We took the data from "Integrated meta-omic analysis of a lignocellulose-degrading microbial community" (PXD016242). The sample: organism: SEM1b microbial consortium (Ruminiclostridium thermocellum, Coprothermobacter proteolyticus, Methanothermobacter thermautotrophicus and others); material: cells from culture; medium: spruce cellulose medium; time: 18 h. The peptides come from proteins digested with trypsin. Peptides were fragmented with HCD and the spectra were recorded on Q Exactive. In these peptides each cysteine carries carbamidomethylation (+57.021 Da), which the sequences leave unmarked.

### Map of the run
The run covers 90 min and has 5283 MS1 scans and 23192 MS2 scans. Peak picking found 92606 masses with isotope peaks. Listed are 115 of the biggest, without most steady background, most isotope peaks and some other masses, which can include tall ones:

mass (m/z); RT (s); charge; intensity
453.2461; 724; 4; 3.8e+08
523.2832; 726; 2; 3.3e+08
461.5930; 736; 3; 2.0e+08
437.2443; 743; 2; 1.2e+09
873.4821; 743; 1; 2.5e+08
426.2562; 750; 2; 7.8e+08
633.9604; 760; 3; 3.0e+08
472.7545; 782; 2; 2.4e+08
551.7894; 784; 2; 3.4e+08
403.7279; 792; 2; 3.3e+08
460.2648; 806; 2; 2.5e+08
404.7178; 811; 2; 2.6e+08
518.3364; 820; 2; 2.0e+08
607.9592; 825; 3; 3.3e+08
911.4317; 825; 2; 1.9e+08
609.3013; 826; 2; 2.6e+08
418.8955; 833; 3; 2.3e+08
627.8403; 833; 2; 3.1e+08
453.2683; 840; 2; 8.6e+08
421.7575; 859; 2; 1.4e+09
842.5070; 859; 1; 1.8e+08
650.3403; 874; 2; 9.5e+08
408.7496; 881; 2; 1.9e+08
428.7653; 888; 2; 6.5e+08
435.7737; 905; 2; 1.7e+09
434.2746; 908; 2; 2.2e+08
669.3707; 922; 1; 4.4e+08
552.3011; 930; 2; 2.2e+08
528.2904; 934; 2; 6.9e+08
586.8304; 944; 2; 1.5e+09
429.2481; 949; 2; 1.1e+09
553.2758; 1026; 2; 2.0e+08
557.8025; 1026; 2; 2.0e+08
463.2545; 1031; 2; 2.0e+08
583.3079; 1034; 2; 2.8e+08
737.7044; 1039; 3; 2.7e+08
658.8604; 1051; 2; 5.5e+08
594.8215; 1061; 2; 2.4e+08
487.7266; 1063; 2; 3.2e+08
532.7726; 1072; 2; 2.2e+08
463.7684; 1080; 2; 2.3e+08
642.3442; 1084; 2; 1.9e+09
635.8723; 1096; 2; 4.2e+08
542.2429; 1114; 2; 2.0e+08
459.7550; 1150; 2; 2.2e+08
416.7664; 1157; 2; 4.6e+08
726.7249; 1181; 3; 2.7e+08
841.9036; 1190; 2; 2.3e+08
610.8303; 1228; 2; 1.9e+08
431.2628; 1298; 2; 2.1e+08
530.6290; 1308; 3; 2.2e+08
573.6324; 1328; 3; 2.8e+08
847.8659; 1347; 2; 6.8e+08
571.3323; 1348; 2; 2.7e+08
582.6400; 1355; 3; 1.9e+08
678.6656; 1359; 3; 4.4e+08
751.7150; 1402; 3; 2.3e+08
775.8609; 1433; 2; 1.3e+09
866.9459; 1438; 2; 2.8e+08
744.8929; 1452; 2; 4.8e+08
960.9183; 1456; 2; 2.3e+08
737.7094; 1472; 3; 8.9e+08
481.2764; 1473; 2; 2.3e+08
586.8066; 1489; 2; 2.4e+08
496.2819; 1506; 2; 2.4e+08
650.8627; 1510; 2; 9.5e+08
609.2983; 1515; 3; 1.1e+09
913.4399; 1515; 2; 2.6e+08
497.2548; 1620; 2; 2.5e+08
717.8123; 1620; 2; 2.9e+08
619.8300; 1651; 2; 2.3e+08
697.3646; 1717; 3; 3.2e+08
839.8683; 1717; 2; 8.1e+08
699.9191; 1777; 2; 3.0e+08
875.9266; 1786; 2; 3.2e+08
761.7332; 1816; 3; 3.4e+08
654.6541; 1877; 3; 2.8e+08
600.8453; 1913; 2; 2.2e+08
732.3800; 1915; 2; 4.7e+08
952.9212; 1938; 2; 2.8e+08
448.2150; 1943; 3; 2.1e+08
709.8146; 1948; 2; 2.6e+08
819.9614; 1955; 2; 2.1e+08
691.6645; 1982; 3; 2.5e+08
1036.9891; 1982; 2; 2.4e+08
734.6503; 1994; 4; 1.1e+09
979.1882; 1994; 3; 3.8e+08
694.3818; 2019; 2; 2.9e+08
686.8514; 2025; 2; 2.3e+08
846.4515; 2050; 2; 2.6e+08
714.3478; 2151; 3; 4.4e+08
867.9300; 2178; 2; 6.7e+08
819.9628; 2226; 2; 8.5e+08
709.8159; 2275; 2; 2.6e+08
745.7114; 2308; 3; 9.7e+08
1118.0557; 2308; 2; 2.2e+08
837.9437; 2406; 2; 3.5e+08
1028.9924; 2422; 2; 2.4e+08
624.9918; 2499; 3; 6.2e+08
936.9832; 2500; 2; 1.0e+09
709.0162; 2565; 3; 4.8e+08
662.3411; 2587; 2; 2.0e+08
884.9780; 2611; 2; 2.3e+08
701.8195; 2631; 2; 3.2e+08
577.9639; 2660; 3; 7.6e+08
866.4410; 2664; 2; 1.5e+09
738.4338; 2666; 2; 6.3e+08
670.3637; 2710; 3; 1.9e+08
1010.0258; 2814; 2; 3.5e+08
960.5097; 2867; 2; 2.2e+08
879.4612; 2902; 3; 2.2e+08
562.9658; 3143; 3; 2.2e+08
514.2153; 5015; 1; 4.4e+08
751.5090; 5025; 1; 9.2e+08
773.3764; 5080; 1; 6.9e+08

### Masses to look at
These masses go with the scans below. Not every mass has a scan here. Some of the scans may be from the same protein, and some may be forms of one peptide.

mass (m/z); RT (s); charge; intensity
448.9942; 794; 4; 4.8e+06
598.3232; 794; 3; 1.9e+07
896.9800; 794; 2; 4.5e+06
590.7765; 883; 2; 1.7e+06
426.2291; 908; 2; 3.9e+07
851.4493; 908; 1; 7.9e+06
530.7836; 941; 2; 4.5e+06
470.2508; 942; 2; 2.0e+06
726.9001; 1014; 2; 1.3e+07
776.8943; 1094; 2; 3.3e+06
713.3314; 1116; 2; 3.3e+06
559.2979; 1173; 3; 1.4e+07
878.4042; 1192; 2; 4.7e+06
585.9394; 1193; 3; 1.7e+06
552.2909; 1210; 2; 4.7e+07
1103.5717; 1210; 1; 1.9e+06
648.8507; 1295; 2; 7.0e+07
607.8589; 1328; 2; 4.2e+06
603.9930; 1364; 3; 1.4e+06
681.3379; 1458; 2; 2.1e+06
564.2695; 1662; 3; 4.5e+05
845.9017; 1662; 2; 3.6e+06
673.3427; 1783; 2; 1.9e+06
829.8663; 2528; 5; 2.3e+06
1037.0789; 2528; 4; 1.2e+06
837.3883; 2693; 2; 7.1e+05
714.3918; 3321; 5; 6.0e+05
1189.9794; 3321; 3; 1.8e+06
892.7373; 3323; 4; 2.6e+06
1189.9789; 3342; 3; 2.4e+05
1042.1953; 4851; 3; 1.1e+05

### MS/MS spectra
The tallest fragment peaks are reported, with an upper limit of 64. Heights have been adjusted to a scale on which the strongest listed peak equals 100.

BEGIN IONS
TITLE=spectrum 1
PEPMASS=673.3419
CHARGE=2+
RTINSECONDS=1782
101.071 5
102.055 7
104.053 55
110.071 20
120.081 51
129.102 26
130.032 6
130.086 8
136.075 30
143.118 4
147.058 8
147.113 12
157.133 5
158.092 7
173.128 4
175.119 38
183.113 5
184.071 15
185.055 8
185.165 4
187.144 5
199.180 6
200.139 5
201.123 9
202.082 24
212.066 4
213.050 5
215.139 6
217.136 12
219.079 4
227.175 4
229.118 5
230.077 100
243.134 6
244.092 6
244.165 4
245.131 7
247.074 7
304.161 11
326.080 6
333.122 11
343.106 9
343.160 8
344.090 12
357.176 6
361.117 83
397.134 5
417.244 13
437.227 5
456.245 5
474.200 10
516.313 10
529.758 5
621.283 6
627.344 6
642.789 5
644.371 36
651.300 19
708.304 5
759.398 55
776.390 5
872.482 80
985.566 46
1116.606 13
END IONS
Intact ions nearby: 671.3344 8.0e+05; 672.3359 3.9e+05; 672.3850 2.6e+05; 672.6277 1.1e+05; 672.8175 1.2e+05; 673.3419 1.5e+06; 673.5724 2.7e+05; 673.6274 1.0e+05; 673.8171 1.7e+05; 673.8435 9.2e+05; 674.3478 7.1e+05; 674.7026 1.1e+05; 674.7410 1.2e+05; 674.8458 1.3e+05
Matched peaks: 101.071: Imm-Q; 102.055: Imm-E; 104.053: Imm-M; 158.092: y1-NH3; 175.119: y1; 199.180: internal LL-CO; 201.123: internal LD-CO; 202.082: a2; 212.066: b2-H2O; 213.050: b2-NH3; 215.139: internal IE-CO; 217.136: internal ML-CO; 219.079: internal DM-CO; 227.175: internal LL; 229.118: internal LD; 230.077: b2; 243.134: internal IE; 244.092: internal DQ; 245.131: internal ML; 247.074: internal DM; 304.161: y2; 333.122: a3; 343.106: b3-H2O; 343.160: internal DQV; 344.090: b3-NH3; 357.176: internal LDQ; 361.117: b3; 417.244: y3; 456.245: internal LDQV; 474.200: b4; 516.313: y4; 627.344: y5-NH3; 644.371: y5; 759.398: y6; 872.482: y7; 985.566: y8; 1116.606: y9
Putative IDs:
1. NDMLLDQVIER, 0.99
Protein: PpiC-type peptidyl-prolyl cis-trans isomerase (Cthe_0351, A3DCB0, Acetivibrio thermocellus)

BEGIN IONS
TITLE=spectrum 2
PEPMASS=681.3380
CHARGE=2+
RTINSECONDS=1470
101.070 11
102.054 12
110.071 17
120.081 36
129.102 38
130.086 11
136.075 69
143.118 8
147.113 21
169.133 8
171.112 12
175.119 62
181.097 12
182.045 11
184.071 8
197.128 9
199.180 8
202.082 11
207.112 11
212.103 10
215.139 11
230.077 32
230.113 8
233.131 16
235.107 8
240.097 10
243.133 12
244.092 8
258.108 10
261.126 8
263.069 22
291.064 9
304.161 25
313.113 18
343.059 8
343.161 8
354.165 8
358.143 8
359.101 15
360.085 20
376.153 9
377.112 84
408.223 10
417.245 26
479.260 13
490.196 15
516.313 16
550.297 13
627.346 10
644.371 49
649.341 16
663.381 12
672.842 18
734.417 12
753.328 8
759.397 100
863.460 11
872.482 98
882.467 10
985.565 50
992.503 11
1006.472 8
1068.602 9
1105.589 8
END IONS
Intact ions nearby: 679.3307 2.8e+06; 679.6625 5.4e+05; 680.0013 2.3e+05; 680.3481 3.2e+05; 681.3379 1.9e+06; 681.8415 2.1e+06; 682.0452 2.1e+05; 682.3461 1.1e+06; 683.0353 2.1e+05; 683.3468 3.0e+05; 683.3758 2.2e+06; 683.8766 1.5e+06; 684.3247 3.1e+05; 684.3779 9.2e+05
Relative to scan 1, this peptide measures about 15.99 Da heavier. Recurring here: scan 1's y1, y2, y3, y4, y5, y6, y7 and y8. Moved by the same mass: scan 1's b3 to 377.112, b4 to 490.196.
Matched peaks: 101.070: Imm-Q; 102.054: Imm-E; 175.119: y1; 202.082: a2; 215.139: internal IE-CO; 230.077: b2; 233.131: internal M(ox)L-CO; 243.133: internal IE; 244.092: internal DQ; 261.126: internal M(ox)L; 263.069: internal DM(ox); 304.161: y2; 313.113: b3-CH4SO; 343.161: internal DQV; 359.101: b3-H2O; 360.085: b3-NH3; 376.153: internal DM(ox)L; 377.112: b3; 417.245: y3; 490.196: b4; 516.313: y4; 627.346: y5-NH3; 644.371: y5; 649.341: parent-CH4SO++; 759.397: y6; 872.482: y7; 985.565: y8; 1068.602: y9-CH4SO
Putative IDs:
1. NDM(ox)LLDQVIER, 0.99
Protein: PpiC-type peptidyl-prolyl cis-trans isomerase (Cthe_0351, A3DCB0, Acetivibrio thermocellus)

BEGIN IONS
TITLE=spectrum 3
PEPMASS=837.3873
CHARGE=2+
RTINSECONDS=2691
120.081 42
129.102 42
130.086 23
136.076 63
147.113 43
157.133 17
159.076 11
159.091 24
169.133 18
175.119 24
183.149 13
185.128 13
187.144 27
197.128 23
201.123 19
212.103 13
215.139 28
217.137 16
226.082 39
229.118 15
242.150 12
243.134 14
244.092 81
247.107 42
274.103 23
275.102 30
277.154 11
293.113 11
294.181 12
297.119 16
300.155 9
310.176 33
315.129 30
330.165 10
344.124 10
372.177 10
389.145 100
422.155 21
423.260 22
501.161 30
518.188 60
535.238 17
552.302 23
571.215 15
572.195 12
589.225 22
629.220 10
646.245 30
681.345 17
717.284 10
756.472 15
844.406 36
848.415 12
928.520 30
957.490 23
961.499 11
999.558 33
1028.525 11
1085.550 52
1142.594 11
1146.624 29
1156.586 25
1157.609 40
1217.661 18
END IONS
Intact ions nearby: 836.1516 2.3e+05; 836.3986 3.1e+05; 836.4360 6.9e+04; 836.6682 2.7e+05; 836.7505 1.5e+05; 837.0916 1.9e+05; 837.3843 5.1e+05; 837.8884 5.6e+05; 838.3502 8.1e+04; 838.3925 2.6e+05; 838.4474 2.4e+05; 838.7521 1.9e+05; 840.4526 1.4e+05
Matched peaks: 129.102: y1-H2O; 130.086: y1-NH3; 136.076: Imm-Y; 147.113: y1; 157.133: internal AL-CO; 185.128: internal AL; 215.139: internal EL-CO; 226.082: internal NE-H2O; 242.150: internal GAL; 243.134: internal EL; 244.092: internal NE; 247.107: a2; 275.102: b2; 277.154: internal LY; 293.113: internal YE; 297.119: internal NEA-H2O; 310.176: y2; 315.129: internal NEA; 372.177: internal EEL; 389.145: b3; 422.155: internal YEE; 423.260: y3; 501.161: b4-NH3; 518.188: b4; 535.238: internal LYEE; 552.302: y4; 571.215: b5-H2O; 572.195: b5-NH3; 589.225: b5; 629.220: b6-NH3; 646.245: b6; 681.345: y5; 717.284: b7; 844.406: y6; 957.490: y7; 1028.525: y8; 1085.550: y9; 1156.586: y10
Putative IDs:
1. (pyro)-QYNEAGALYEELYK, 0.99
Protein: PpiC-type peptidyl-prolyl cis-trans isomerase (Cthe_0351, A3DCB0, Acetivibrio thermocellus)

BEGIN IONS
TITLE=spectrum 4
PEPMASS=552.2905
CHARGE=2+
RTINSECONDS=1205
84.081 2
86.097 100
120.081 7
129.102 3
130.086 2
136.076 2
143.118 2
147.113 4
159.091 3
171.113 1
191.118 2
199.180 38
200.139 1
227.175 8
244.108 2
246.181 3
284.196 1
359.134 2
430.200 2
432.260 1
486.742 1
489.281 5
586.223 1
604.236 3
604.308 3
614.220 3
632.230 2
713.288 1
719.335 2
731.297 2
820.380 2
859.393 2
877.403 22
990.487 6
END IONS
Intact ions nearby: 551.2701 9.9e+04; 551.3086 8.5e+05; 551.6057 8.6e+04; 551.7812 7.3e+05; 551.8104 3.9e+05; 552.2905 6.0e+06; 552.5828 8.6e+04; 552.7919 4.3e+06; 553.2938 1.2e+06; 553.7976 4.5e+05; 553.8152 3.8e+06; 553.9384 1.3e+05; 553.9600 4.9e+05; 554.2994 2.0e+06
Matched peaks: 84.081: Imm-K-NH3; 86.097: Imm-L/I; 129.102: y1-H2O; 130.086: y1-NH3; 143.118: internal LG-CO; 147.113: y1; 159.091: Imm-W; 171.113: internal LG; 199.180: a2; 227.175: b2; 244.108: internal GW; 246.181: y2; 284.196: b3; 359.134: internal DGW; 430.200: y8-H2O++; 432.260: y3; 486.742: y9-H2O++; 489.281: y4; 604.308: y5; 719.335: y6; 820.380: y7; 859.393: y8-H2O; 877.403: y8; 990.487: y9
Putative IDs:
1. ILGTDDGWVK, 0.99
Protein: Glutamate synthase (NADPH), homotetrameric (Cthe_0372, A3DCD1, Acetivibrio thermocellus)

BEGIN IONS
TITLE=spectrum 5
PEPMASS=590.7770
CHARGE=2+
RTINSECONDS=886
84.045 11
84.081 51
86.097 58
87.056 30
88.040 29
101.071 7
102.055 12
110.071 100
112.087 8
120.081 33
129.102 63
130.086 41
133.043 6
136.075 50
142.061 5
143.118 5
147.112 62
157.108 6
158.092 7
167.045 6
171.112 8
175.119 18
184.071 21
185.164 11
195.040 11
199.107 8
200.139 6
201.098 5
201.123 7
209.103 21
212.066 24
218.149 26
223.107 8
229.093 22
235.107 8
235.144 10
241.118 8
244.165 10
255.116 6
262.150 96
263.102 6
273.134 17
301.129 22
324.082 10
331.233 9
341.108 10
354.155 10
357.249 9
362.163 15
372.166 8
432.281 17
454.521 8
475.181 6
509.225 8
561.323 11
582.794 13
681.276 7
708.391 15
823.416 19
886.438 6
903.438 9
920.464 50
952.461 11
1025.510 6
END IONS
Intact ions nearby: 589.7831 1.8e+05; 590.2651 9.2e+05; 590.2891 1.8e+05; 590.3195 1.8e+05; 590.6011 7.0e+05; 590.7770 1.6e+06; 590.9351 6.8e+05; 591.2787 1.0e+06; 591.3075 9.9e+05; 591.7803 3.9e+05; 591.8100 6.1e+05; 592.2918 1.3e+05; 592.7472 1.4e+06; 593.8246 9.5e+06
Matched peaks: 84.045: Imm-E-H2O; 84.081: Imm-K-NH3; 86.097: Imm-L/I; 87.056: a1; 88.040: Imm-D; 102.055: Imm-E; 120.081: Imm-F; 129.102: y1-H2O; 130.086: y1-NH3; 147.112: y1; 200.139: y2-H2O; 201.098: a2; 201.123: y2-NH3; 212.066: b2-NH3; 218.149: y2; 229.093: b2; 331.233: y3; 341.108: b3-NH3; 432.281: y4; 561.323: y5; 708.391: y6; 823.416: y7; 952.461: y8
Putative IDs:
1. NNEDFETLAK, 0.99
Protein: PpiC-type peptidyl-prolyl cis-trans isomerase (Cthe_0351, A3DCB0, Acetivibrio thermocellus)

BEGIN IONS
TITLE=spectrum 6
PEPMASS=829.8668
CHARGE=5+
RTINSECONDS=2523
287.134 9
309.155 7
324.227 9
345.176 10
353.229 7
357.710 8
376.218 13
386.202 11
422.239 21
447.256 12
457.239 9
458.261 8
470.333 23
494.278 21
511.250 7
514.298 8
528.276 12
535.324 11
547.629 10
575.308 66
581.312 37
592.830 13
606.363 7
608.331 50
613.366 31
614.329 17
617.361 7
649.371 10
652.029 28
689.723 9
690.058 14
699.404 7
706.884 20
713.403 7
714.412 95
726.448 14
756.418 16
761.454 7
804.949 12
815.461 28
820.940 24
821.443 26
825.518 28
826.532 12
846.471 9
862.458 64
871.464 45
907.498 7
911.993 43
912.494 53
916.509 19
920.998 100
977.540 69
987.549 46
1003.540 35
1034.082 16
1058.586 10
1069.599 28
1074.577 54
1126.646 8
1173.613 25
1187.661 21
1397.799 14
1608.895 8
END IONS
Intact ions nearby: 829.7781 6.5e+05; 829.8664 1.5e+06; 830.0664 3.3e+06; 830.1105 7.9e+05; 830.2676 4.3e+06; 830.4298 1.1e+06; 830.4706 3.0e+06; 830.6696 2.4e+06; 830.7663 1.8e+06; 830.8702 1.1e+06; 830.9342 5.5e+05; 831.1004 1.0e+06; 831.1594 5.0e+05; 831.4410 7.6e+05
Matched peaks: 287.134: internal GQT; 309.155: internal PNP; 324.227: internal PLI; 353.229: b3; 357.710: y7++; 376.218: y3; 422.239: internal PNPL; 447.256: y4; 535.324: internal PNPLI; 547.629: b15+++; 581.312: b16+++; 592.830: b11++; 606.363: internal PNPLIA; 614.329: b17+++; 617.361: y6; 649.371: b12++; 652.029: b18+++; 689.723: b19+++; 690.058: b19+++ 13C; 699.404: y14++; 706.884: b13++; 713.403: b20+++; 714.412: y7; 756.418: b14++; 804.949: y16++; 815.461: y8; 820.940: b15++; 821.443: b15++ 13C; 846.471: b24+++; 862.458: b16-H2O++; 871.464: b16++; 911.993: b17-H2O++; 912.494: b17-H2O++ 13C; 916.509: y9; 920.998: b17++; 977.540: b18++; 1003.540: y10; 1034.082: b19++; 1069.599: b20++; 1074.577: y11; 1187.661: y12; 1397.799: y14; 1608.895: y16
Putative IDs:
1. RPVPKPGSEHVIDVETVIIAIGQTPNPLIASTTPGLATQK, 0.99
Protein: Glutamate synthase (NADPH), homotetrameric (Cthe_0372, A3DCD1, Acetivibrio thermocellus)

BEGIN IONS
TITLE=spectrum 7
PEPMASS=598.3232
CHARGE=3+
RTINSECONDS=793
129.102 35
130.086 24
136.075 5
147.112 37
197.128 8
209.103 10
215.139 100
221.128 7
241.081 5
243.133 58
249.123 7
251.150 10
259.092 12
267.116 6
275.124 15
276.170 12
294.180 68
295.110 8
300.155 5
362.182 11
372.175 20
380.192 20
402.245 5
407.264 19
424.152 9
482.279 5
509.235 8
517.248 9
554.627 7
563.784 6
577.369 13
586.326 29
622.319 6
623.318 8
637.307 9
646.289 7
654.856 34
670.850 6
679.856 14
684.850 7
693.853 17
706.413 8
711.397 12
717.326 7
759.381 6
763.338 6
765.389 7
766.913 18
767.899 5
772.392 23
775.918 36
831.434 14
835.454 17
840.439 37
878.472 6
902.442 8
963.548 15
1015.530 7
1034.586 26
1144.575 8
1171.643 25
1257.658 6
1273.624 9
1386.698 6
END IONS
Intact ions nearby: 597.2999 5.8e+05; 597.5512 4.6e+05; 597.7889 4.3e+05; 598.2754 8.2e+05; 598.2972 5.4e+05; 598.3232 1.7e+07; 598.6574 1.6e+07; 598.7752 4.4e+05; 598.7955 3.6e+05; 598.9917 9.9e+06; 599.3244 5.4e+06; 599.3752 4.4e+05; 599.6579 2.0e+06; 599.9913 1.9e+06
Matched peaks: 129.102: y1-H2O; 130.086: y1-NH3; 147.112: y1; 209.103: internal HA; 215.139: a2; 241.081: internal EE-H2O; 243.133: b2; 251.150: internal IH; 259.092: internal EE; 275.124: internal HH; 276.170: y2-H2O; 294.180: y2; 300.155: internal EGI; 372.175: b3; 380.192: b6++; 407.264: y3; 482.279: y8++; 509.235: internal EEIH; 517.248: internal EIHH; 577.369: y5; 586.326: y10++; 622.319: b5; 637.307: b11++; 654.856: y11++; 684.850: b12-H2O++; 693.853: b12++; 706.413: y6; 711.397: y12++; 759.381: b6; 766.913: y13-H2O++; 775.918: y13++; 831.434: y14-H2O++; 835.454: y7; 840.439: y14++; 963.548: y8; 1034.586: y9; 1171.643: y10; 1273.624: b11; 1386.698: b12
Putative IDs:
1. LEEIHHAKEEGILFK, 0.99
Protein: Glutamate synthase (NADPH), homotetrameric (Cthe_0372, A3DCD1, Acetivibrio thermocellus)

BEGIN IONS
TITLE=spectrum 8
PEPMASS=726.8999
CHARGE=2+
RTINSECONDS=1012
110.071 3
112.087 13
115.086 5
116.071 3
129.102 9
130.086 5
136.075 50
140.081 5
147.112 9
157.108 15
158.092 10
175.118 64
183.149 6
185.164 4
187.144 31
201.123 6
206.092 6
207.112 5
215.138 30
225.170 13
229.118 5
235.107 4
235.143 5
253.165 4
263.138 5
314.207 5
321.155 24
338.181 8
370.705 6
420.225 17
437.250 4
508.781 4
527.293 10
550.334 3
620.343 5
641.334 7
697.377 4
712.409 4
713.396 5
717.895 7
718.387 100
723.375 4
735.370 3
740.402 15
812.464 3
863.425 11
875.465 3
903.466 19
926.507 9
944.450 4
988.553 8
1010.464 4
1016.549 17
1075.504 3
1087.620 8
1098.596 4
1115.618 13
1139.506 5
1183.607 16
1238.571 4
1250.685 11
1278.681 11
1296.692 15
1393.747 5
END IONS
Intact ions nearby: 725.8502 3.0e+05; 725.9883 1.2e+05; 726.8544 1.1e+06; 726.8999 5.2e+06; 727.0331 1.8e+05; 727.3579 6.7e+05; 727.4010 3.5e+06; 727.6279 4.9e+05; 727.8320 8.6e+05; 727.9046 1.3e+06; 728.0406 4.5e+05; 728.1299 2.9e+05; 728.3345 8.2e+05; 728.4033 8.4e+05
Matched peaks: 112.087: Imm-R-NH3; 136.075: Imm-Y; 157.108: y1-H2O; 158.092: y1-NH3; 175.118: y1; 235.143: internal VY-CO; 253.165: b2-NH3; 263.138: internal VY; 321.155: y2-NH3; 338.181: y2; 370.705: b7++; 420.225: y3-NH3; 437.250: y3; 508.781: b9++; 527.293: b5; 550.334: y4; 641.334: b6; 712.409: a7; 713.396: y5; 717.895: parent-H2O++; 718.387: parent-NH3++; 723.375: b7-NH3; 740.402: b7; 812.464: y6; 875.465: a8; 903.466: b8; 926.507: y7; 988.553: a9; 1016.549: b9; 1087.620: a10; 1098.596: b10-NH3; 1115.618: b10; 1183.607: y10; 1250.685: a11; 1278.681: b11; 1296.692: y11
Putative IDs:
1. RLGAENVYIVYR, 0.99
Protein: Glutamate synthase (NADPH), homotetrameric (Cthe_0372, A3DCD1, Acetivibrio thermocellus)

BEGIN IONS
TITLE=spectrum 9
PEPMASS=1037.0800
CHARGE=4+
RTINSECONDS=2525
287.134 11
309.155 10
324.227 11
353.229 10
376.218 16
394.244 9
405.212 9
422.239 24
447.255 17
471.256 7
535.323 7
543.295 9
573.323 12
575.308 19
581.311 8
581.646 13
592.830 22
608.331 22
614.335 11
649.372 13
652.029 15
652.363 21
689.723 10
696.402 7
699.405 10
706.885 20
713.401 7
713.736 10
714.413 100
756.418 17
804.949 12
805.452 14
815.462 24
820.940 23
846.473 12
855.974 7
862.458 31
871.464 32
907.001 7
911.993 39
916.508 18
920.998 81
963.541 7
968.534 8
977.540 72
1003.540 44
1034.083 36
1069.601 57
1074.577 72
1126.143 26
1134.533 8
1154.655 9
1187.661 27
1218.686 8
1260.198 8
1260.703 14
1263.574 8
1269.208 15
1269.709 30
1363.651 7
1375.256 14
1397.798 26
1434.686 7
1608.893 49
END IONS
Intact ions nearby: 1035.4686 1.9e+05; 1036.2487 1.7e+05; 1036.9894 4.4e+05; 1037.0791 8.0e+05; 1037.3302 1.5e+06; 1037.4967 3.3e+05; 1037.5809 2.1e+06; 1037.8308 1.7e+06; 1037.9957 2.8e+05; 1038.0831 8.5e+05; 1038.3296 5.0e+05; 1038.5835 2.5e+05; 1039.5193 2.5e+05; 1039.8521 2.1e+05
The same neutral mass as scan 6, in a different charge state and at about the same time. Shared peaks include scan 6's y9, y10, y11, y12, y14, y14++, y16 and y16++.
Matched peaks: 287.134: internal GQT; 309.155: internal PNP; 324.227: internal PLI; 353.229: b3; 376.218: y3; 422.239: internal PNPL; 447.255: y4; 535.323: internal PNPLI; 543.295: b10++; 581.311: b16+++; 581.646: b16+++ 13C; 592.830: b11++; 614.335: b17+++; 649.372: b12++; 652.029: b18+++; 652.363: b18+++ 13C; 689.723: b19+++; 696.402: y7-H2O; 699.405: y14++; 706.885: b13++; 713.401: b20+++; 713.736: b20+++ 13C; 714.413: y7; 756.418: b14++; 804.949: y16++; 805.452: y16++ 13C; 815.462: y8; 820.940: b15++; 846.473: b24+++; 862.458: b16-H2O++; 871.464: b16++; 911.993: b17-H2O++; 916.508: y9; 920.998: b17++; 968.534: b18-H2O++; 977.540: b18++; 1003.540: y10; 1034.083: b19++; 1069.601: b20++; 1074.577: y11; 1126.143: b21++; 1154.655: b22++; 1187.661: y12; 1218.686: b23++; 1260.198: b24-H2O++; 1260.703: b24-NH3++; 1269.208: b24++; 1269.709: b24++ 13C; 1397.798: y14; 1608.893: y16
Putative IDs:
1. RPVPKPGSEHVIDVETVIIAIGQTPNPLIASTTPGLATQK, 0.99
Protein: Glutamate synthase (NADPH), homotetrameric (Cthe_0372, A3DCD1, Acetivibrio thermocellus)

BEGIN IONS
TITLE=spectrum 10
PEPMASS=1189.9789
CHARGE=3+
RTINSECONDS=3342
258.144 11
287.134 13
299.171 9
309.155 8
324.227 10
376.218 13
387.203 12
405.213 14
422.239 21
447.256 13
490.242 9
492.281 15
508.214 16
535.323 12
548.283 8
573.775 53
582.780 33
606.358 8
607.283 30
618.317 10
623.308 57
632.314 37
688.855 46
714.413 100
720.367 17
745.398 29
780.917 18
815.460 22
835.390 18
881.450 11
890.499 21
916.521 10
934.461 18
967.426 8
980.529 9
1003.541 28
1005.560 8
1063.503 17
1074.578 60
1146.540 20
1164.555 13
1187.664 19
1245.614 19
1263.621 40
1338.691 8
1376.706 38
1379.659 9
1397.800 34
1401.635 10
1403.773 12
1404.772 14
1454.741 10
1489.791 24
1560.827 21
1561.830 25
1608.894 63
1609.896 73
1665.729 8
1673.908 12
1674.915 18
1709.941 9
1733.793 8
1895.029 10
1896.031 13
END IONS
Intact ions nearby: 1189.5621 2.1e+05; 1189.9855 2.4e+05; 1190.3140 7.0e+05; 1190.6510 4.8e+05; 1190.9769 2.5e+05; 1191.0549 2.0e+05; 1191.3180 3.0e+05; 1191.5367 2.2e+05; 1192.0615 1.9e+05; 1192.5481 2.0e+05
Against scan 9, the neutral mass is about 577.38 Da lighter. Shared peaks include scan 9's y4, y7, y8, y10, y11, y12, y14 and y16. Moved by the same mass, divided by the ion's charge: scan 9's b16++ to 582.780 (b11++ here), b17++ to 632.314 (b12++ here), b18++ to 688.855 (b13++ here), b19++ to 745.398 (b14++ here), b20++ to 780.917 (b15++ here).
Matched peaks: 258.144: y2-NH3; 287.134: internal GQT; 299.171: internal IGQ; 309.155: internal PNP; 324.227: internal PLI; 376.218: y3; 422.239: internal PNPL; 447.256: y4; 508.214: b5; 535.323: internal PNPLI; 573.775: b11-H2O++; 582.780: b11++; 606.358: internal PNPLIA; 607.283: b6; 623.308: b12-H2O++; 632.314: b12++; 688.855: b13++; 714.413: y7; 720.367: b7; 745.398: b14++; 780.917: b15++; 815.460: y8; 835.390: b8; 934.461: b9; 980.529: b19++; 1003.541: y10; 1063.503: b10; 1074.578: y11; 1146.540: b11-H2O; 1164.555: b11; 1187.664: y12; 1245.614: b12-H2O; 1263.621: b12; 1376.706: b13; 1397.800: y14; 1489.791: b14; 1560.827: b15; 1561.830: b15 13C; 1608.894: y16; 1609.896: y16 13C; 1673.908: b16; 1674.915: b16 13C; 1709.941: y17; 1895.029: y19; 1896.031: y19 13C
Putative IDs:
1. PGSEHVIDVETVIIAIGQTPNPLIASTTPGLATQK, 0.99
Protein: Glutamate synthase (NADPH), homotetrameric (Cthe_0372, A3DCD1, Acetivibrio thermocellus)

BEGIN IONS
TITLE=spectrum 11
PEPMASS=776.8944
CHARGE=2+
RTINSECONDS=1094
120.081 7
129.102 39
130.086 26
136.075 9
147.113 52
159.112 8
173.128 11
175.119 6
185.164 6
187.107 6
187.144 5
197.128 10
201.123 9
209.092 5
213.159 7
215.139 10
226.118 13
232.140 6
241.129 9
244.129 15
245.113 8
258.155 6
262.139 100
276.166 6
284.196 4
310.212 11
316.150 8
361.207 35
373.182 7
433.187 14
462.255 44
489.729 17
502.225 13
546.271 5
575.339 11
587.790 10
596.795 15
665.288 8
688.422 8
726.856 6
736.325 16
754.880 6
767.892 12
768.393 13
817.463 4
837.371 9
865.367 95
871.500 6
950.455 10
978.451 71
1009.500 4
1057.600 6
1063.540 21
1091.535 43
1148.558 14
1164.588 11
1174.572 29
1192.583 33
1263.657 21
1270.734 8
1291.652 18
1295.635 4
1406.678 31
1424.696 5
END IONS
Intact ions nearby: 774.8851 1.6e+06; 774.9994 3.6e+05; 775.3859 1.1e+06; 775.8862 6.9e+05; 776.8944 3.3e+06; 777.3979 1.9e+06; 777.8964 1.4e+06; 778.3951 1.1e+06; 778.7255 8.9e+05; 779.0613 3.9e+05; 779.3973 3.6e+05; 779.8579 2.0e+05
Matched peaks: 129.102: y1-H2O; 130.086: y1-NH3; 136.075: Imm-Y; 147.113: y1; 173.128: internal TV-CO; 187.144: internal LT-CO; 197.128: internal LT-H2O; 201.123: internal TV; 215.139: internal LT; 241.129: b2-NH3; 244.129: y2-H2O; 245.113: y2-NH3; 258.155: b2; 262.139: y2; 316.150: internal TVD; 361.207: y3; 373.182: b3; 433.187: b7++; 462.255: y4; 489.729: b8++; 502.225: b4; 546.271: b9++; 575.339: y5; 587.790: b10-H2O++; 596.795: b10++; 665.288: b5; 688.422: y6; 736.325: b6; 767.892: parent-H2O++; 768.393: parent-H2O++ 13C; 817.463: y7; 837.371: a7; 865.367: b7; 950.455: a8; 978.451: b8; 1063.540: a9; 1091.535: b9; 1164.588: a10; 1174.572: b10-H2O; 1192.583: b10; 1263.657: a11; 1291.652: b11; 1295.635: y11; 1406.678: b12
Putative IDs:
1. TRDEYAELLTVDK, 0.99
Protein: PpiC-type peptidyl-prolyl cis-trans isomerase (Cthe_0351, A3DCB0, Acetivibrio thermocellus)

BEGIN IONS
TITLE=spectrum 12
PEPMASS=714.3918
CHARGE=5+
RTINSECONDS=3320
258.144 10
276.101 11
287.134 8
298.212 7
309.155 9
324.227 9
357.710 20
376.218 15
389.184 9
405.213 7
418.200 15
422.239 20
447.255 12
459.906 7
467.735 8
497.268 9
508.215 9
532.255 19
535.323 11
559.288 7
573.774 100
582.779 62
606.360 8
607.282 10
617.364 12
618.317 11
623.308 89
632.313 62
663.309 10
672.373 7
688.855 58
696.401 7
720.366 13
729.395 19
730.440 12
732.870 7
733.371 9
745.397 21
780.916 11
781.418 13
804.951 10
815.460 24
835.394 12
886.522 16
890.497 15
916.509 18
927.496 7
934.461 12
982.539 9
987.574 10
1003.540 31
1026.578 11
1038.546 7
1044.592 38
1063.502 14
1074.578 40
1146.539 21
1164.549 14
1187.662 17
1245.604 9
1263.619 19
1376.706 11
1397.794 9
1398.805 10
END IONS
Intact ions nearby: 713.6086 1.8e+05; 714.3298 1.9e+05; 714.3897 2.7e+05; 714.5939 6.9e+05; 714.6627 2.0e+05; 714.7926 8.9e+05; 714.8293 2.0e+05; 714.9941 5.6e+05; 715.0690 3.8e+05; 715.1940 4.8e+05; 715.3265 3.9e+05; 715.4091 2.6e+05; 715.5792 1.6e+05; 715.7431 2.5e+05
Same neutral mass as scan 10, at another charge and at about the same time. The peaks in common include scan 10's b15++, y3, y4, y8, y10, y11, y12 and y14.
Matched peaks: 258.144: y2-NH3; 287.134: internal GQT; 298.212: internal IIA; 309.155: internal PNP; 324.227: internal PLI; 357.710: y7++; 376.218: y3; 418.200: b8++; 422.239: internal PNPL; 447.255: y4; 467.735: b9++; 508.215: b5; 532.255: b10++; 535.323: internal PNPLI; 573.774: b11-H2O++; 582.779: b11++; 606.360: internal PNPLIA; 607.282: b6; 617.364: y6; 623.308: b12-H2O++; 632.313: b12++; 688.855: b13++; 696.401: y7-H2O; 720.366: b7; 745.397: b14++; 780.916: b15++; 781.418: b15++ 13C; 804.951: y16++; 815.460: y8; 835.394: b8; 916.509: y9; 934.461: b9; 1003.540: y10; 1063.502: b10; 1074.578: y11; 1146.539: b11-H2O; 1164.549: b11; 1187.662: y12; 1245.604: b12-H2O; 1263.619: b12; 1376.706: b13; 1397.794: y14; 1398.805: y14 13C
Putative IDs:
1. PGSEHVIDVETVIIAIGQTPNPLIASTTPGLATQK, 0.99
Protein: Glutamate synthase (NADPH), homotetrameric (Cthe_0372, A3DCD1, Acetivibrio thermocellus)

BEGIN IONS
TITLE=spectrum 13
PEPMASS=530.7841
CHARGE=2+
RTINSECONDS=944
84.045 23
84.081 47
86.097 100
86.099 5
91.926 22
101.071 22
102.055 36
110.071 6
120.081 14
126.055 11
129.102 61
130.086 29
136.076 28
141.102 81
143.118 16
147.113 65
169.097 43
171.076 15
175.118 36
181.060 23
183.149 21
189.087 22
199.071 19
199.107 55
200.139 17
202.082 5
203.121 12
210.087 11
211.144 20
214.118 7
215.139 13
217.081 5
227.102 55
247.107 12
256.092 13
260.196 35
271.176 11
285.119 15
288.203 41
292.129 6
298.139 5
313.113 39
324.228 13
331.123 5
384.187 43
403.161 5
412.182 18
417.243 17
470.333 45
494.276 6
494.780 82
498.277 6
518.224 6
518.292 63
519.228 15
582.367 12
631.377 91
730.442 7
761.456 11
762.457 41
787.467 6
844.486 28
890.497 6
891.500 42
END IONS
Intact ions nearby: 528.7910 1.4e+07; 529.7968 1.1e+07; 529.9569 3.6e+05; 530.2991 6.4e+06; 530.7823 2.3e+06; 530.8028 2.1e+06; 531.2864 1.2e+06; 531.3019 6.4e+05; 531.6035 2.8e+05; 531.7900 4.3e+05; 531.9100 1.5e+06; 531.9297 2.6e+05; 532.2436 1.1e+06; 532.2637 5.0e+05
Matched peaks: 84.045: Imm-E-H2O; 86.097: Imm-L/I; 102.055: a1; 175.118: y1; 189.087: a2; 199.071: b2-H2O; 202.082: internal SGG; 214.118: internal GGV; 217.081: b2; 256.092: b3-H2O; 271.176: y2-NH3; 288.203: y2; 313.113: b4-H2O; 331.123: b4; 412.182: b5-H2O; 417.243: y3; 518.292: y4; 631.377: y5; 730.442: y6; 787.467: y7; 844.486: y8
Putative IDs:
1. ESGGVITELR, 0.99
Protein: PpiC-type peptidyl-prolyl cis-trans isomerase (Cthe_0351, A3DCB0, Acetivibrio thermocellus)

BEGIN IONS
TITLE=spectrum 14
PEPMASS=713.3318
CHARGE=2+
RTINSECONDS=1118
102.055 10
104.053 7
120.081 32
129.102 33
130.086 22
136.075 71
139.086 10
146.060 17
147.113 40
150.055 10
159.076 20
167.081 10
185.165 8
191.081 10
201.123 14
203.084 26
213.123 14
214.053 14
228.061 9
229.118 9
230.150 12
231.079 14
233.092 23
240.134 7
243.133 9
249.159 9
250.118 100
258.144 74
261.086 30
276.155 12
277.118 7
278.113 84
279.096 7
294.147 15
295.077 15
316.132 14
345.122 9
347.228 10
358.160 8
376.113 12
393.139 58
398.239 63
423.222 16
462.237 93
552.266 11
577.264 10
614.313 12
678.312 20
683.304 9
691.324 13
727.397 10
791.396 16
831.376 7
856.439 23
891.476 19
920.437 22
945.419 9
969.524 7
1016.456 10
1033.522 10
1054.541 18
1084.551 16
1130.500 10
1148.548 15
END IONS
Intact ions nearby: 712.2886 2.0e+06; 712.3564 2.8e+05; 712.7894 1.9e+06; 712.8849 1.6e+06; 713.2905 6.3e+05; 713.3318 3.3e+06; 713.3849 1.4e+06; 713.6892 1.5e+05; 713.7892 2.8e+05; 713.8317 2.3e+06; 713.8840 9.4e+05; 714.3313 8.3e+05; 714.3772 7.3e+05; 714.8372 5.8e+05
Matched peaks: 102.055: Imm-E; 104.053: Imm-M; 129.102: y1-H2O; 130.086: y1-NH3; 136.075: Imm-Y; 147.113: y1; 201.123: internal DI-CO; 229.118: internal DI; 230.150: y2-CH4SO; 243.133: internal IE; 250.118: a2; 261.086: b2-NH3; 277.118: y2-NH3; 278.113: b2; 279.096: internal YD; 294.147: y2; 316.132: internal PAM(ox); 358.160: internal DIE; 376.113: b3-NH3; 393.139: b3; 398.239: y4-CH4SO; 462.237: y4; 577.264: y5; 614.313: y6-CH4SO; 678.312: y6; 727.397: y7-CH4SO; 791.396: y7; 856.439: y8-CH4SO; 920.437: y8; 969.524: y9-CH4SO; 1033.522: y9; 1084.551: y10-CH4SO; 1148.548: y10
Putative IDs:
1. NYDIEITDPAM(ox)K, 0.99
Protein: PpiC-type peptidyl-prolyl cis-trans isomerase (Cthe_0351, A3DCB0, Acetivibrio thermocellus)

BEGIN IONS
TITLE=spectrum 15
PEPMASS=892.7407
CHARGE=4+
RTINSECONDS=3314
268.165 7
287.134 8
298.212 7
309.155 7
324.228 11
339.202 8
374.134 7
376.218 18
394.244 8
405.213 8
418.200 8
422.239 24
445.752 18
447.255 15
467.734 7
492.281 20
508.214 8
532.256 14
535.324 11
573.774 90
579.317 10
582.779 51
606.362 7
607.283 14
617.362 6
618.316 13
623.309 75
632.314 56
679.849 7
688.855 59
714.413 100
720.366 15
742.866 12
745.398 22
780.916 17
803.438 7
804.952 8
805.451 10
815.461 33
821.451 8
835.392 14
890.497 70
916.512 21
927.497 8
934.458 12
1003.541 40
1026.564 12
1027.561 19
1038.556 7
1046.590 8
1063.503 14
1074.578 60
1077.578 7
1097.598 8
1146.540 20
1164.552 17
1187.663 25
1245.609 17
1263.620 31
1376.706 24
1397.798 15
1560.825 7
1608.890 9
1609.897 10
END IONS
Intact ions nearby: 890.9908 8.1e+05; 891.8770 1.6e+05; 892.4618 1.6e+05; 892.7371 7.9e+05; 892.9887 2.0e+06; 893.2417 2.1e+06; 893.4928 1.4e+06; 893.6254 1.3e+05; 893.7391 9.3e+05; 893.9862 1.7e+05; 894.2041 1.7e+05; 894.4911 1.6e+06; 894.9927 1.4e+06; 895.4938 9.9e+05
The same neutral mass as scan 12, at another charge and at about the same time. Shared peaks include that scan's y6, y8, y9, y10, y11, y12, y14 and y16++.
Matched peaks: 268.165: internal PGL; 287.134: internal GQT; 298.212: internal IIA; 309.155: internal PNP; 324.228: internal PLI; 339.202: internal PGLA; 376.218: y3; 418.200: b8++; 422.239: internal PNPL; 447.255: y4; 467.734: b9++; 508.214: b5; 532.256: b10++; 535.324: internal PNPLI; 573.774: b11-H2O++; 582.779: b11++; 606.362: internal PNPLIA; 607.283: b6; 617.362: y6; 623.309: b12-H2O++; 632.314: b12++; 679.849: b13-H2O++; 688.855: b13++; 714.413: y7; 720.366: b7; 745.398: b14++; 780.916: b15++; 804.952: y16++; 805.451: y16++ 13C; 815.461: y8; 835.392: b8; 916.512: y9; 934.458: b9; 1003.541: y10; 1063.503: b10; 1074.578: y11; 1146.540: b11-H2O; 1164.552: b11; 1187.663: y12; 1245.609: b12-H2O; 1263.620: b12; 1376.706: b13; 1397.798: y14; 1560.825: b15; 1608.890: y16; 1609.897: y16 13C
Putative IDs:
1. PGSEHVIDVETVIIAIGQTPNPLIASTTPGLATQK, 0.99
Protein: Glutamate synthase (NADPH), homotetrameric (Cthe_0372, A3DCD1, Acetivibrio thermocellus)

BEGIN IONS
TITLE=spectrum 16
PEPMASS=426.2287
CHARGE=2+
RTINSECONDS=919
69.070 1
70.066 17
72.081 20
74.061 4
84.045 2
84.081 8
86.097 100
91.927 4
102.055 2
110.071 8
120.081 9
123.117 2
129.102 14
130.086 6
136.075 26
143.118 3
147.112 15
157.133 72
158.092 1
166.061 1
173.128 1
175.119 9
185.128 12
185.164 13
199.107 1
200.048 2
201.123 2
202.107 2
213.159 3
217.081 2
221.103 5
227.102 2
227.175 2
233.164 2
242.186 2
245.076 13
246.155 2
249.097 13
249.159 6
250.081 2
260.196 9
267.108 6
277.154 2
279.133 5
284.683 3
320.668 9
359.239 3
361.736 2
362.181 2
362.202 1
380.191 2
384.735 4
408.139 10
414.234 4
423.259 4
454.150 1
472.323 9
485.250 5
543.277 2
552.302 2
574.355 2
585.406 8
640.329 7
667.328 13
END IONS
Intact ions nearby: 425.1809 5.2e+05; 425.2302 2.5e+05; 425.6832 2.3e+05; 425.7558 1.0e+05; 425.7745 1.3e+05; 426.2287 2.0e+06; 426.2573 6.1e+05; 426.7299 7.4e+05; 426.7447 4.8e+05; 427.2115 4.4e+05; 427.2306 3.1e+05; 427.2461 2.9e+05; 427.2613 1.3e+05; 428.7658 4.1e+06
Matched peaks: 84.045: Imm-E-H2O; 84.081: Imm-K-NH3; 86.097: Imm-L/I; 102.055: Imm-E; 129.102: y1-H2O; 130.086: y1-NH3; 136.075: Imm-Y; 147.112: y1; 157.133: a2; 185.128: b2; 217.081: internal DE-CO; 242.186: y2-H2O; 245.076: internal DE; 249.159: internal YL-CO; 260.196: y2; 277.154: internal YL; 408.139: internal DEY; 423.259: y3; 552.302: y4; 667.328: y5
Putative IDs:
1. AIDEYLK, 0.98
Protein: Glutamate synthase (NADPH), homotetrameric (Cthe_0372, A3DCD1, Acetivibrio thermocellus)

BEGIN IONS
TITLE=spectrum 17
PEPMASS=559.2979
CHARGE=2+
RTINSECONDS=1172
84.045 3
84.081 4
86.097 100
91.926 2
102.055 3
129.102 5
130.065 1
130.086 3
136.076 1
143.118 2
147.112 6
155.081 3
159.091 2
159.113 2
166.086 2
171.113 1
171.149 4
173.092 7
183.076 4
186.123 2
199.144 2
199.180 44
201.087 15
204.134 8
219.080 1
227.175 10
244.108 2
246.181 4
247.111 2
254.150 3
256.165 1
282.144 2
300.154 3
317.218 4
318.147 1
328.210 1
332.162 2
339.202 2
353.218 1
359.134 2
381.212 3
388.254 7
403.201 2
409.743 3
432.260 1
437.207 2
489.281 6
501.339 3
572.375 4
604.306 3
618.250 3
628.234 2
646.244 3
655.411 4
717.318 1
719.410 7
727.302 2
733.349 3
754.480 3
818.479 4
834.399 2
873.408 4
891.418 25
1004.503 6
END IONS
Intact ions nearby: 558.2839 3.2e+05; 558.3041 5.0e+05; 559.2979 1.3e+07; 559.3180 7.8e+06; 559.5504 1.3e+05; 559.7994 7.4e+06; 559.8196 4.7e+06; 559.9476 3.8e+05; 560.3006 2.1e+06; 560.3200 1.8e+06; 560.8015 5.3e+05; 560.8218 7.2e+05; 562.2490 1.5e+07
Matched peaks: no assignments
Putative IDs: not identified

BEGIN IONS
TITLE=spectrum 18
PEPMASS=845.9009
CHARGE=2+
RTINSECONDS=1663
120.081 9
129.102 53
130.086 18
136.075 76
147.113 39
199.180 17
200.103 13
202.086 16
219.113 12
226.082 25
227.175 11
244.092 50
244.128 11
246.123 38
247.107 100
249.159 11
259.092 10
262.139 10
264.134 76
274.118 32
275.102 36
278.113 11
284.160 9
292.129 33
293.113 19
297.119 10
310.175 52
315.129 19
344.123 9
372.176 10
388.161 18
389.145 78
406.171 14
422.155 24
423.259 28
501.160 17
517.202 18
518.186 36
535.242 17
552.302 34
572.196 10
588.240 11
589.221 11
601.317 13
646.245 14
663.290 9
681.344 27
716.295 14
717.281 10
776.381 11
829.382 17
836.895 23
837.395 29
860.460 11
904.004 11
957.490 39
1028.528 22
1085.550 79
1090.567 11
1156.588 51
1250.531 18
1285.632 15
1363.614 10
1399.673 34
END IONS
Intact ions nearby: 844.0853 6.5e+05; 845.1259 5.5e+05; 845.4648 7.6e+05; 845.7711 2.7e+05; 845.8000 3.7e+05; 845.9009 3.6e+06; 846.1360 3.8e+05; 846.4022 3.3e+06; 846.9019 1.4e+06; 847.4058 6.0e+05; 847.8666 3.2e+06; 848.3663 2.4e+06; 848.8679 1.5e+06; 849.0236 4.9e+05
Against scan 3, the neutral mass is about 17.03 Da heavier. The peaks in common include scan 3's y2, y3, y4, y5, y7, y8, y9 and y10. Moved by the same mass: that scan's b2 to 292.129, b3 to 406.171.
Matched peaks: 129.102: y1-H2O; 130.086: y1-NH3; 136.075: Imm-Y; 147.113: y1; 200.103: internal AGA; 226.082: internal NE-H2O; 244.092: internal NE; 259.092: internal EE; 264.134: a2; 274.118: b2-H2O; 275.102: b2-NH3; 278.113: internal YN; 292.129: b2; 293.113: internal YE; 297.119: internal NEA-H2O; 310.175: y2; 315.129: internal NEA; 372.176: internal EEL; 388.161: b3-H2O; 389.145: b3-NH3; 406.171: b3; 422.155: internal YEE; 423.259: y3; 517.202: b4-H2O; 518.186: b4-NH3; 535.242: internal LYEE; 552.302: y4; 588.240: b5-H2O; 589.221: b5-NH3; 646.245: b6-NH3; 681.344: y5; 716.295: b7-H2O; 717.281: b7-NH3; 829.382: b8-H2O; 836.895: parent-H2O++; 837.395: parent-NH3++; 957.490: y7; 1028.528: y8; 1085.550: y9; 1156.588: y10; 1250.531: b11-H2O; 1285.632: y11; 1363.614: b12-H2O; 1399.673: y12
Putative IDs:
1. QYNEAGALYEELYK, 0.99
Protein: PpiC-type peptidyl-prolyl cis-trans isomerase (Cthe_0351, A3DCB0, Acetivibrio thermocellus)

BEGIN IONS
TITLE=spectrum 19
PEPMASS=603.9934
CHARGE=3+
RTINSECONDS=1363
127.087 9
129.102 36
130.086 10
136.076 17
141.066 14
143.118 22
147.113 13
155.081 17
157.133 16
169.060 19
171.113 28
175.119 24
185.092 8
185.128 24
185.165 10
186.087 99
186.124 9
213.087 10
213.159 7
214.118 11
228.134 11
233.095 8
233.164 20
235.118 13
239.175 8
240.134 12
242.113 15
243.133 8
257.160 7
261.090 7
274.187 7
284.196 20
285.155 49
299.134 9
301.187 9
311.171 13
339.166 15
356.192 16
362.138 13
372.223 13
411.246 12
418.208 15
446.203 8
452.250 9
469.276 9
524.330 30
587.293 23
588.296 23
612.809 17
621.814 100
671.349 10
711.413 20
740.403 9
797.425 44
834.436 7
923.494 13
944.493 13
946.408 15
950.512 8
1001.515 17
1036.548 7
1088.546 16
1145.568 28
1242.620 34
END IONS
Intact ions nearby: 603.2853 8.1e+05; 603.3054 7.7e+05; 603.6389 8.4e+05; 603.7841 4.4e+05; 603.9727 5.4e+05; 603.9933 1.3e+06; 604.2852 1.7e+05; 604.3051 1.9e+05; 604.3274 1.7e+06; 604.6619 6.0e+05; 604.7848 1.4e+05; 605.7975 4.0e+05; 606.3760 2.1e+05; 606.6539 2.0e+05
Matched peaks: 127.087: internal PG-CO; 143.118: internal VA-CO; 155.081: internal PG; 157.133: internal AL-CO; 169.060: b2-NH3; 171.113: internal VA; 175.119: y1; 185.128: internal AL; 185.165: internal LV-CO; 186.087: b2; 186.124: internal NV-CO; 213.159: internal LV; 214.118: internal NV; 242.113: internal PGS; 257.160: a3; 274.187: y2; 284.196: internal VAL; 285.155: b3; 299.134: internal PGSG; 339.166: b4-NH3; 356.192: b4; 411.246: y3; 446.203: internal PGSGF; 452.250: b5-NH3; 469.276: b5; 524.330: y4; 612.809: y12-H2O++; 621.814: y12++; 671.349: y13++; 740.403: y6; 797.425: y7; 944.493: y8; 1001.515: y9; 1088.546: y10; 1145.568: y11; 1242.620: y12
Putative IDs:
1. ANVALVPGSGFGTDIHVR, 0.99
Protein: Aminotransferase (Cthe_0755, A3DDG1, Acetivibrio thermocellus)

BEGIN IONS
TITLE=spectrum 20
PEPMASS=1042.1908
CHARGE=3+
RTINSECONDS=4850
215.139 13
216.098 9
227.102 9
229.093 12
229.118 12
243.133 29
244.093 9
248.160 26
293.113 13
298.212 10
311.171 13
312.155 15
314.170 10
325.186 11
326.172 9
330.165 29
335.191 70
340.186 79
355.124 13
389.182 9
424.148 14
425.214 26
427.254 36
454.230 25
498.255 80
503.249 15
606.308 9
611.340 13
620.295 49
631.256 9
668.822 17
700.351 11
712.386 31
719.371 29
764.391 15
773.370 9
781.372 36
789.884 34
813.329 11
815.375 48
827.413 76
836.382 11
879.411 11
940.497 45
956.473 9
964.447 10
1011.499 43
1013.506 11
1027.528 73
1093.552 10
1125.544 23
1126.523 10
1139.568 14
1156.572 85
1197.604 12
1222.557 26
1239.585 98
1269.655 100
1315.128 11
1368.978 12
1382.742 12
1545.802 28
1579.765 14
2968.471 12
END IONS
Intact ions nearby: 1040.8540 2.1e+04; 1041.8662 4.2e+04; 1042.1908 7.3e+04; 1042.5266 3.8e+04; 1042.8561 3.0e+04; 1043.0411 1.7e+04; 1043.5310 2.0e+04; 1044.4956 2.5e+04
Matched peaks: no assignments
Putative IDs: no confident match

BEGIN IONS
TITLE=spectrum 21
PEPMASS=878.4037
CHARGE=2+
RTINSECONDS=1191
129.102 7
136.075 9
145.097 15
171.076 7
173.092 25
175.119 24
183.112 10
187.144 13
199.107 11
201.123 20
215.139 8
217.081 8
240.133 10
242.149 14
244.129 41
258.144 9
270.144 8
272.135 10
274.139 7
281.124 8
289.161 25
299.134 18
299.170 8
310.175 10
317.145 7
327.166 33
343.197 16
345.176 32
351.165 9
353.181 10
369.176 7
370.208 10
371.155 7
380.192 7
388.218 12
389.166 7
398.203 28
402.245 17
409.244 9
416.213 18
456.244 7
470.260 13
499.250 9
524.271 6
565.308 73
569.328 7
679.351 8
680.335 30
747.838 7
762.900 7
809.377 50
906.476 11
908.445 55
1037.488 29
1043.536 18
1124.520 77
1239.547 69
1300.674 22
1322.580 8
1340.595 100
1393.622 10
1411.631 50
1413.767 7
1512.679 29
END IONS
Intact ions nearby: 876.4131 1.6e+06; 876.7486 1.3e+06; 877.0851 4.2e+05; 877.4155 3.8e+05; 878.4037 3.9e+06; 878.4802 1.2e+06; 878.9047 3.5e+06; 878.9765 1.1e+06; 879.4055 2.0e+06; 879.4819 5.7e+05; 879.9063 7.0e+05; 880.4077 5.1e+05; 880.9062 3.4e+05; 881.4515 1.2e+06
Matched peaks: 136.075: Imm-Y; 145.097: internal TA-CO; 173.092: internal TA; 175.119: y1; 183.112: internal VT-H2O; 201.123: internal VT; 217.081: internal TD; 240.133: internal GVT-H2O; 244.129: b3; 258.144: internal GVT; 272.135: y2-NH3; 274.139: internal TAT; 289.161: y2; 327.166: b4-H2O; 345.176: b4; 388.218: a5; 389.166: internal TATD; 398.203: b5-H2O; 402.245: y3; 416.213: b5; 499.250: b6-H2O; 565.308: y4; 680.335: y5; 747.838: y13-H2O++; 809.377: y6; 908.445: y7; 1037.488: y8; 1124.520: y9; 1239.547: y10; 1322.580: y11-H2O; 1340.595: y11; 1393.622: y12-H2O; 1411.631: y12; 1512.679: y13
Putative IDs:
1. SGVTATDSEVEDYINR, 0.99
Protein: PpiC-type peptidyl-prolyl cis-trans isomerase (Cthe_0351, A3DCB0, Acetivibrio thermocellus)

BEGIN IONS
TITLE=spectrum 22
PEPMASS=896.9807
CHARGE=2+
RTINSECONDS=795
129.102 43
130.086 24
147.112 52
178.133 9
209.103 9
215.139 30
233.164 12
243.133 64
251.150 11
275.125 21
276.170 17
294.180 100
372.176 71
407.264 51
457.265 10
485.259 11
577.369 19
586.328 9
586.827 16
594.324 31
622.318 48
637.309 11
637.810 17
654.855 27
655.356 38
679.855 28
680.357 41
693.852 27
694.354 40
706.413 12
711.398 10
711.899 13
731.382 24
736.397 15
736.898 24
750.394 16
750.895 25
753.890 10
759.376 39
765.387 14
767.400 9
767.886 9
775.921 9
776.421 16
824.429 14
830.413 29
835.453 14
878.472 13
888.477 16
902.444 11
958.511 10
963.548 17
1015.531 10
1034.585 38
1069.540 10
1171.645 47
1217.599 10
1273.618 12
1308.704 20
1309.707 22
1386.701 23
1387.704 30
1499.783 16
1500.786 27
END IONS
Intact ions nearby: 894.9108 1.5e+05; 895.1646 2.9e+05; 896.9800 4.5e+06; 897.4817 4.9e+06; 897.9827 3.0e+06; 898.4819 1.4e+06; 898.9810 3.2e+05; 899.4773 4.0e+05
Same neutral mass as scan 7, at another charge and at about the same time. The peaks in common include that scan's y7, y8, y9, y10, y10++, y11++, y12++ and y13++.
Matched peaks: 129.102: y1-H2O; 130.086: y1-NH3; 147.112: y1; 209.103: internal HA; 215.139: a2; 243.133: b2; 251.150: internal IH; 275.125: internal HH; 276.170: y2-H2O; 294.180: y2; 372.176: b3; 407.264: y3; 457.265: a4; 485.259: b4; 577.369: y5; 586.328: y10++; 594.324: a5; 622.318: b5; 637.309: b11++; 637.810: b11++ 13C; 654.855: y11++; 655.356: y11++ 13C; 693.852: b12++; 694.354: b12++ 13C; 706.413: y6; 711.398: y12++; 711.899: y12++ 13C; 731.382: a6; 750.394: b13++; 750.895: b13++ 13C; 759.376: b6; 767.400: y13-NH3++; 775.921: y13++; 776.421: y13++ 13C; 830.413: b7; 835.453: y7; 958.511: b8; 963.548: y8; 1034.585: y9; 1069.540: b9-H2O; 1171.645: y10; 1273.618: b11; 1308.704: y11; 1309.707: y11 13C; 1386.701: b12; 1387.704: b12 13C; 1499.783: b13; 1500.786: b13 13C
Putative IDs:
1. LEEIHHAKEEGILFK, 0.99
Protein: Glutamate synthase (NADPH), homotetrameric (Cthe_0372, A3DCD1, Acetivibrio thermocellus)

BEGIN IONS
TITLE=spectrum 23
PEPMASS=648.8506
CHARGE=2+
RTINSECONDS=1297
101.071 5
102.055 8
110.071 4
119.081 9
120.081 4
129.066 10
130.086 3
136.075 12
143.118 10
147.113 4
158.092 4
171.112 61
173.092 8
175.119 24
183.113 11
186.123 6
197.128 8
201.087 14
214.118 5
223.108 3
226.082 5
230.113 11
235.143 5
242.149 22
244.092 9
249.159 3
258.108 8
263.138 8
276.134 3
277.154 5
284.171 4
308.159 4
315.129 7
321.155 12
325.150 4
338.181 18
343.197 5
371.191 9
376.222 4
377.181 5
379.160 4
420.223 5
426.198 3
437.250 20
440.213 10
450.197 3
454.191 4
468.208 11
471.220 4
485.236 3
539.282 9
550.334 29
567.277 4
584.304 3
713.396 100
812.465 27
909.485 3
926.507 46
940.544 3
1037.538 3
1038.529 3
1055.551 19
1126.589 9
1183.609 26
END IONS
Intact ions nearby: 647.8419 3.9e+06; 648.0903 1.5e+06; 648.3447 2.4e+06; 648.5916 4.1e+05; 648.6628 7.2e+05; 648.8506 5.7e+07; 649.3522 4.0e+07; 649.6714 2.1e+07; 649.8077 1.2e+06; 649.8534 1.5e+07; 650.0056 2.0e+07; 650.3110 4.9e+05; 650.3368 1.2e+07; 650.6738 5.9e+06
Against scan 8, the neutral mass is about 156.10 Da lighter. Recurring here: that scan's y1, y2, y3, y4, y5, y6, y7 and y10. Moved by the same mass: that scan's b5 to 371.191 (b4 here), b6 to 485.236 (b5 here), b7 to 584.304 (b6 here).
Matched peaks: 101.071: internal GA-CO; 102.055: Imm-E; 129.066: internal GA; 136.075: Imm-Y; 143.118: a2; 158.092: y1-NH3; 171.112: b2; 173.092: internal AE-CO; 175.119: y1; 186.123: internal NV-CO; 201.087: internal AE; 214.118: internal NV; 226.082: internal EN-H2O; 235.143: internal VY-CO; 242.149: b3; 244.092: internal EN; 249.159: internal YI-CO; 258.108: internal GAE; 263.138: internal VY; 277.154: internal YI; 315.129: internal AEN; 321.155: y2-NH3; 338.181: y2; 343.197: a4; 371.191: b4; 376.222: internal VYI; 377.181: internal NVY; 420.223: y3-NH3; 437.250: y3; 468.208: b5-NH3; 485.236: b5; 539.282: internal YIVY; 550.334: y4; 567.277: b6-NH3; 584.304: b6; 713.396: y5; 812.465: y6; 909.485: y7-NH3; 926.507: y7; 1037.538: y8-H2O; 1038.529: y8-NH3; 1055.551: y8; 1126.589: y9; 1183.609: y10
Putative IDs:
1. LGAENVYIVYR, 0.99
Protein: Glutamate synthase (NADPH), homotetrameric (Cthe_0372, A3DCD1, Acetivibrio thermocellus)

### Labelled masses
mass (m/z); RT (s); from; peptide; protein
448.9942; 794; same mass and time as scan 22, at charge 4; LEEIHHAKEEGILFK; Glutamate synthase (NADPH), homotetrameric (A3DCD1)
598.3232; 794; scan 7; LEEIHHAKEEGILFK; Glutamate synthase (NADPH), homotetrameric (A3DCD1)
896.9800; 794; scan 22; LEEIHHAKEEGILFK; Glutamate synthase (NADPH), homotetrameric (A3DCD1)
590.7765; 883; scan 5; NNEDFETLAK; PpiC-type peptidyl-prolyl cis-trans isomerase (A3DCB0)
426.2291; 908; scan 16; AIDEYLK; Glutamate synthase (NADPH), homotetrameric (A3DCD1)
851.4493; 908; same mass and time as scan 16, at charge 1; AIDEYLK; Glutamate synthase (NADPH), homotetrameric (A3DCD1)
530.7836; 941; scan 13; ESGGVITELR; PpiC-type peptidyl-prolyl cis-trans isomerase (A3DCB0)
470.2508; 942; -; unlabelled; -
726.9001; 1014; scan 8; RLGAENVYIVYR; Glutamate synthase (NADPH), homotetrameric (A3DCD1)
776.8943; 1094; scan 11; TRDEYAELLTVDK; PpiC-type peptidyl-prolyl cis-trans isomerase (A3DCB0)
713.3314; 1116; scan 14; NYDIEITDPAM(ox)K; PpiC-type peptidyl-prolyl cis-trans isomerase (A3DCB0)
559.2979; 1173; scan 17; unlabelled; -
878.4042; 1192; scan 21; SGVTATDSEVEDYINR; PpiC-type peptidyl-prolyl cis-trans isomerase (A3DCB0)
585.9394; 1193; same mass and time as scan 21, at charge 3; SGVTATDSEVEDYINR; PpiC-type peptidyl-prolyl cis-trans isomerase (A3DCB0)
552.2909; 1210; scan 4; ILGTDDGWVK; Glutamate synthase (NADPH), homotetrameric (A3DCD1)
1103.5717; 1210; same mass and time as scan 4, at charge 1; ILGTDDGWVK; Glutamate synthase (NADPH), homotetrameric (A3DCD1)
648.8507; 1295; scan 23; LGAENVYIVYR; Glutamate synthase (NADPH), homotetrameric (A3DCD1)
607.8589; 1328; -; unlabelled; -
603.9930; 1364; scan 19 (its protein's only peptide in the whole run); ANVALVPGSGFGTDIHVR; Aminotransferase (A3DDG1) (rests on one peptide)
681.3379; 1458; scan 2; NDM(ox)LLDQVIER; PpiC-type peptidyl-prolyl cis-trans isomerase (A3DCB0)
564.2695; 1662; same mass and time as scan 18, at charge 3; QYNEAGALYEELYK; PpiC-type peptidyl-prolyl cis-trans isomerase (A3DCB0)
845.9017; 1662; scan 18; QYNEAGALYEELYK; PpiC-type peptidyl-prolyl cis-trans isomerase (A3DCB0)
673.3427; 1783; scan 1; NDMLLDQVIER; PpiC-type peptidyl-prolyl cis-trans isomerase (A3DCB0)
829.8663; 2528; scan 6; RPVPKPGSEHVIDVETVIIAIGQTPNPLIASTTPGLATQK; Glutamate synthase (NADPH), homotetrameric (A3DCD1)
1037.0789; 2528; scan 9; RPVPKPGSEHVIDVETVIIAIGQTPNPLIASTTPGLATQK; Glutamate synthase (NADPH), homotetrameric (A3DCD1)
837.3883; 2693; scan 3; (pyro)-QYNEAGALYEELYK; PpiC-type peptidyl-prolyl cis-trans isomerase (A3DCB0)
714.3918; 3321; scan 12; PGSEHVIDVETVIIAIGQTPNPLIASTTPGLATQK; Glutamate synthase (NADPH), homotetrameric (A3DCD1)
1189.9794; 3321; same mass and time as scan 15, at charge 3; PGSEHVIDVETVIIAIGQTPNPLIASTTPGLATQK; Glutamate synthase (NADPH), homotetrameric (A3DCD1)
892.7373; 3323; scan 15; PGSEHVIDVETVIIAIGQTPNPLIASTTPGLATQK; Glutamate synthase (NADPH), homotetrameric (A3DCD1)
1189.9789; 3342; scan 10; PGSEHVIDVETVIIAIGQTPNPLIASTTPGLATQK; Glutamate synthase (NADPH), homotetrameric (A3DCD1)
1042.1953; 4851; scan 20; unlabelled; -

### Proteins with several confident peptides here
- Scans 1, 2, 3, 5, 11, 13, 14, 18 and 21: 7 peptides of PpiC-type peptidyl-prolyl cis-trans isomerase (Cthe_0351, A3DCB0, Acetivibrio thermocellus). These scans cover residues 86-96, 107-122, 221-230, 240-249, 293-305, 322-333 and 342-355 of its 463 residues.
- Scans 4, 6, 7, 8, 9, 10, 12, 15, 16, 22 and 23: 7 peptides of Glutamate synthase (NADPH), homotetrameric (Cthe_0372, A3DCD1, Acetivibrio thermocellus). These scans cover residues 301-312, 322-336, 344-353, 372-411 and 455-461 of its 464 residues.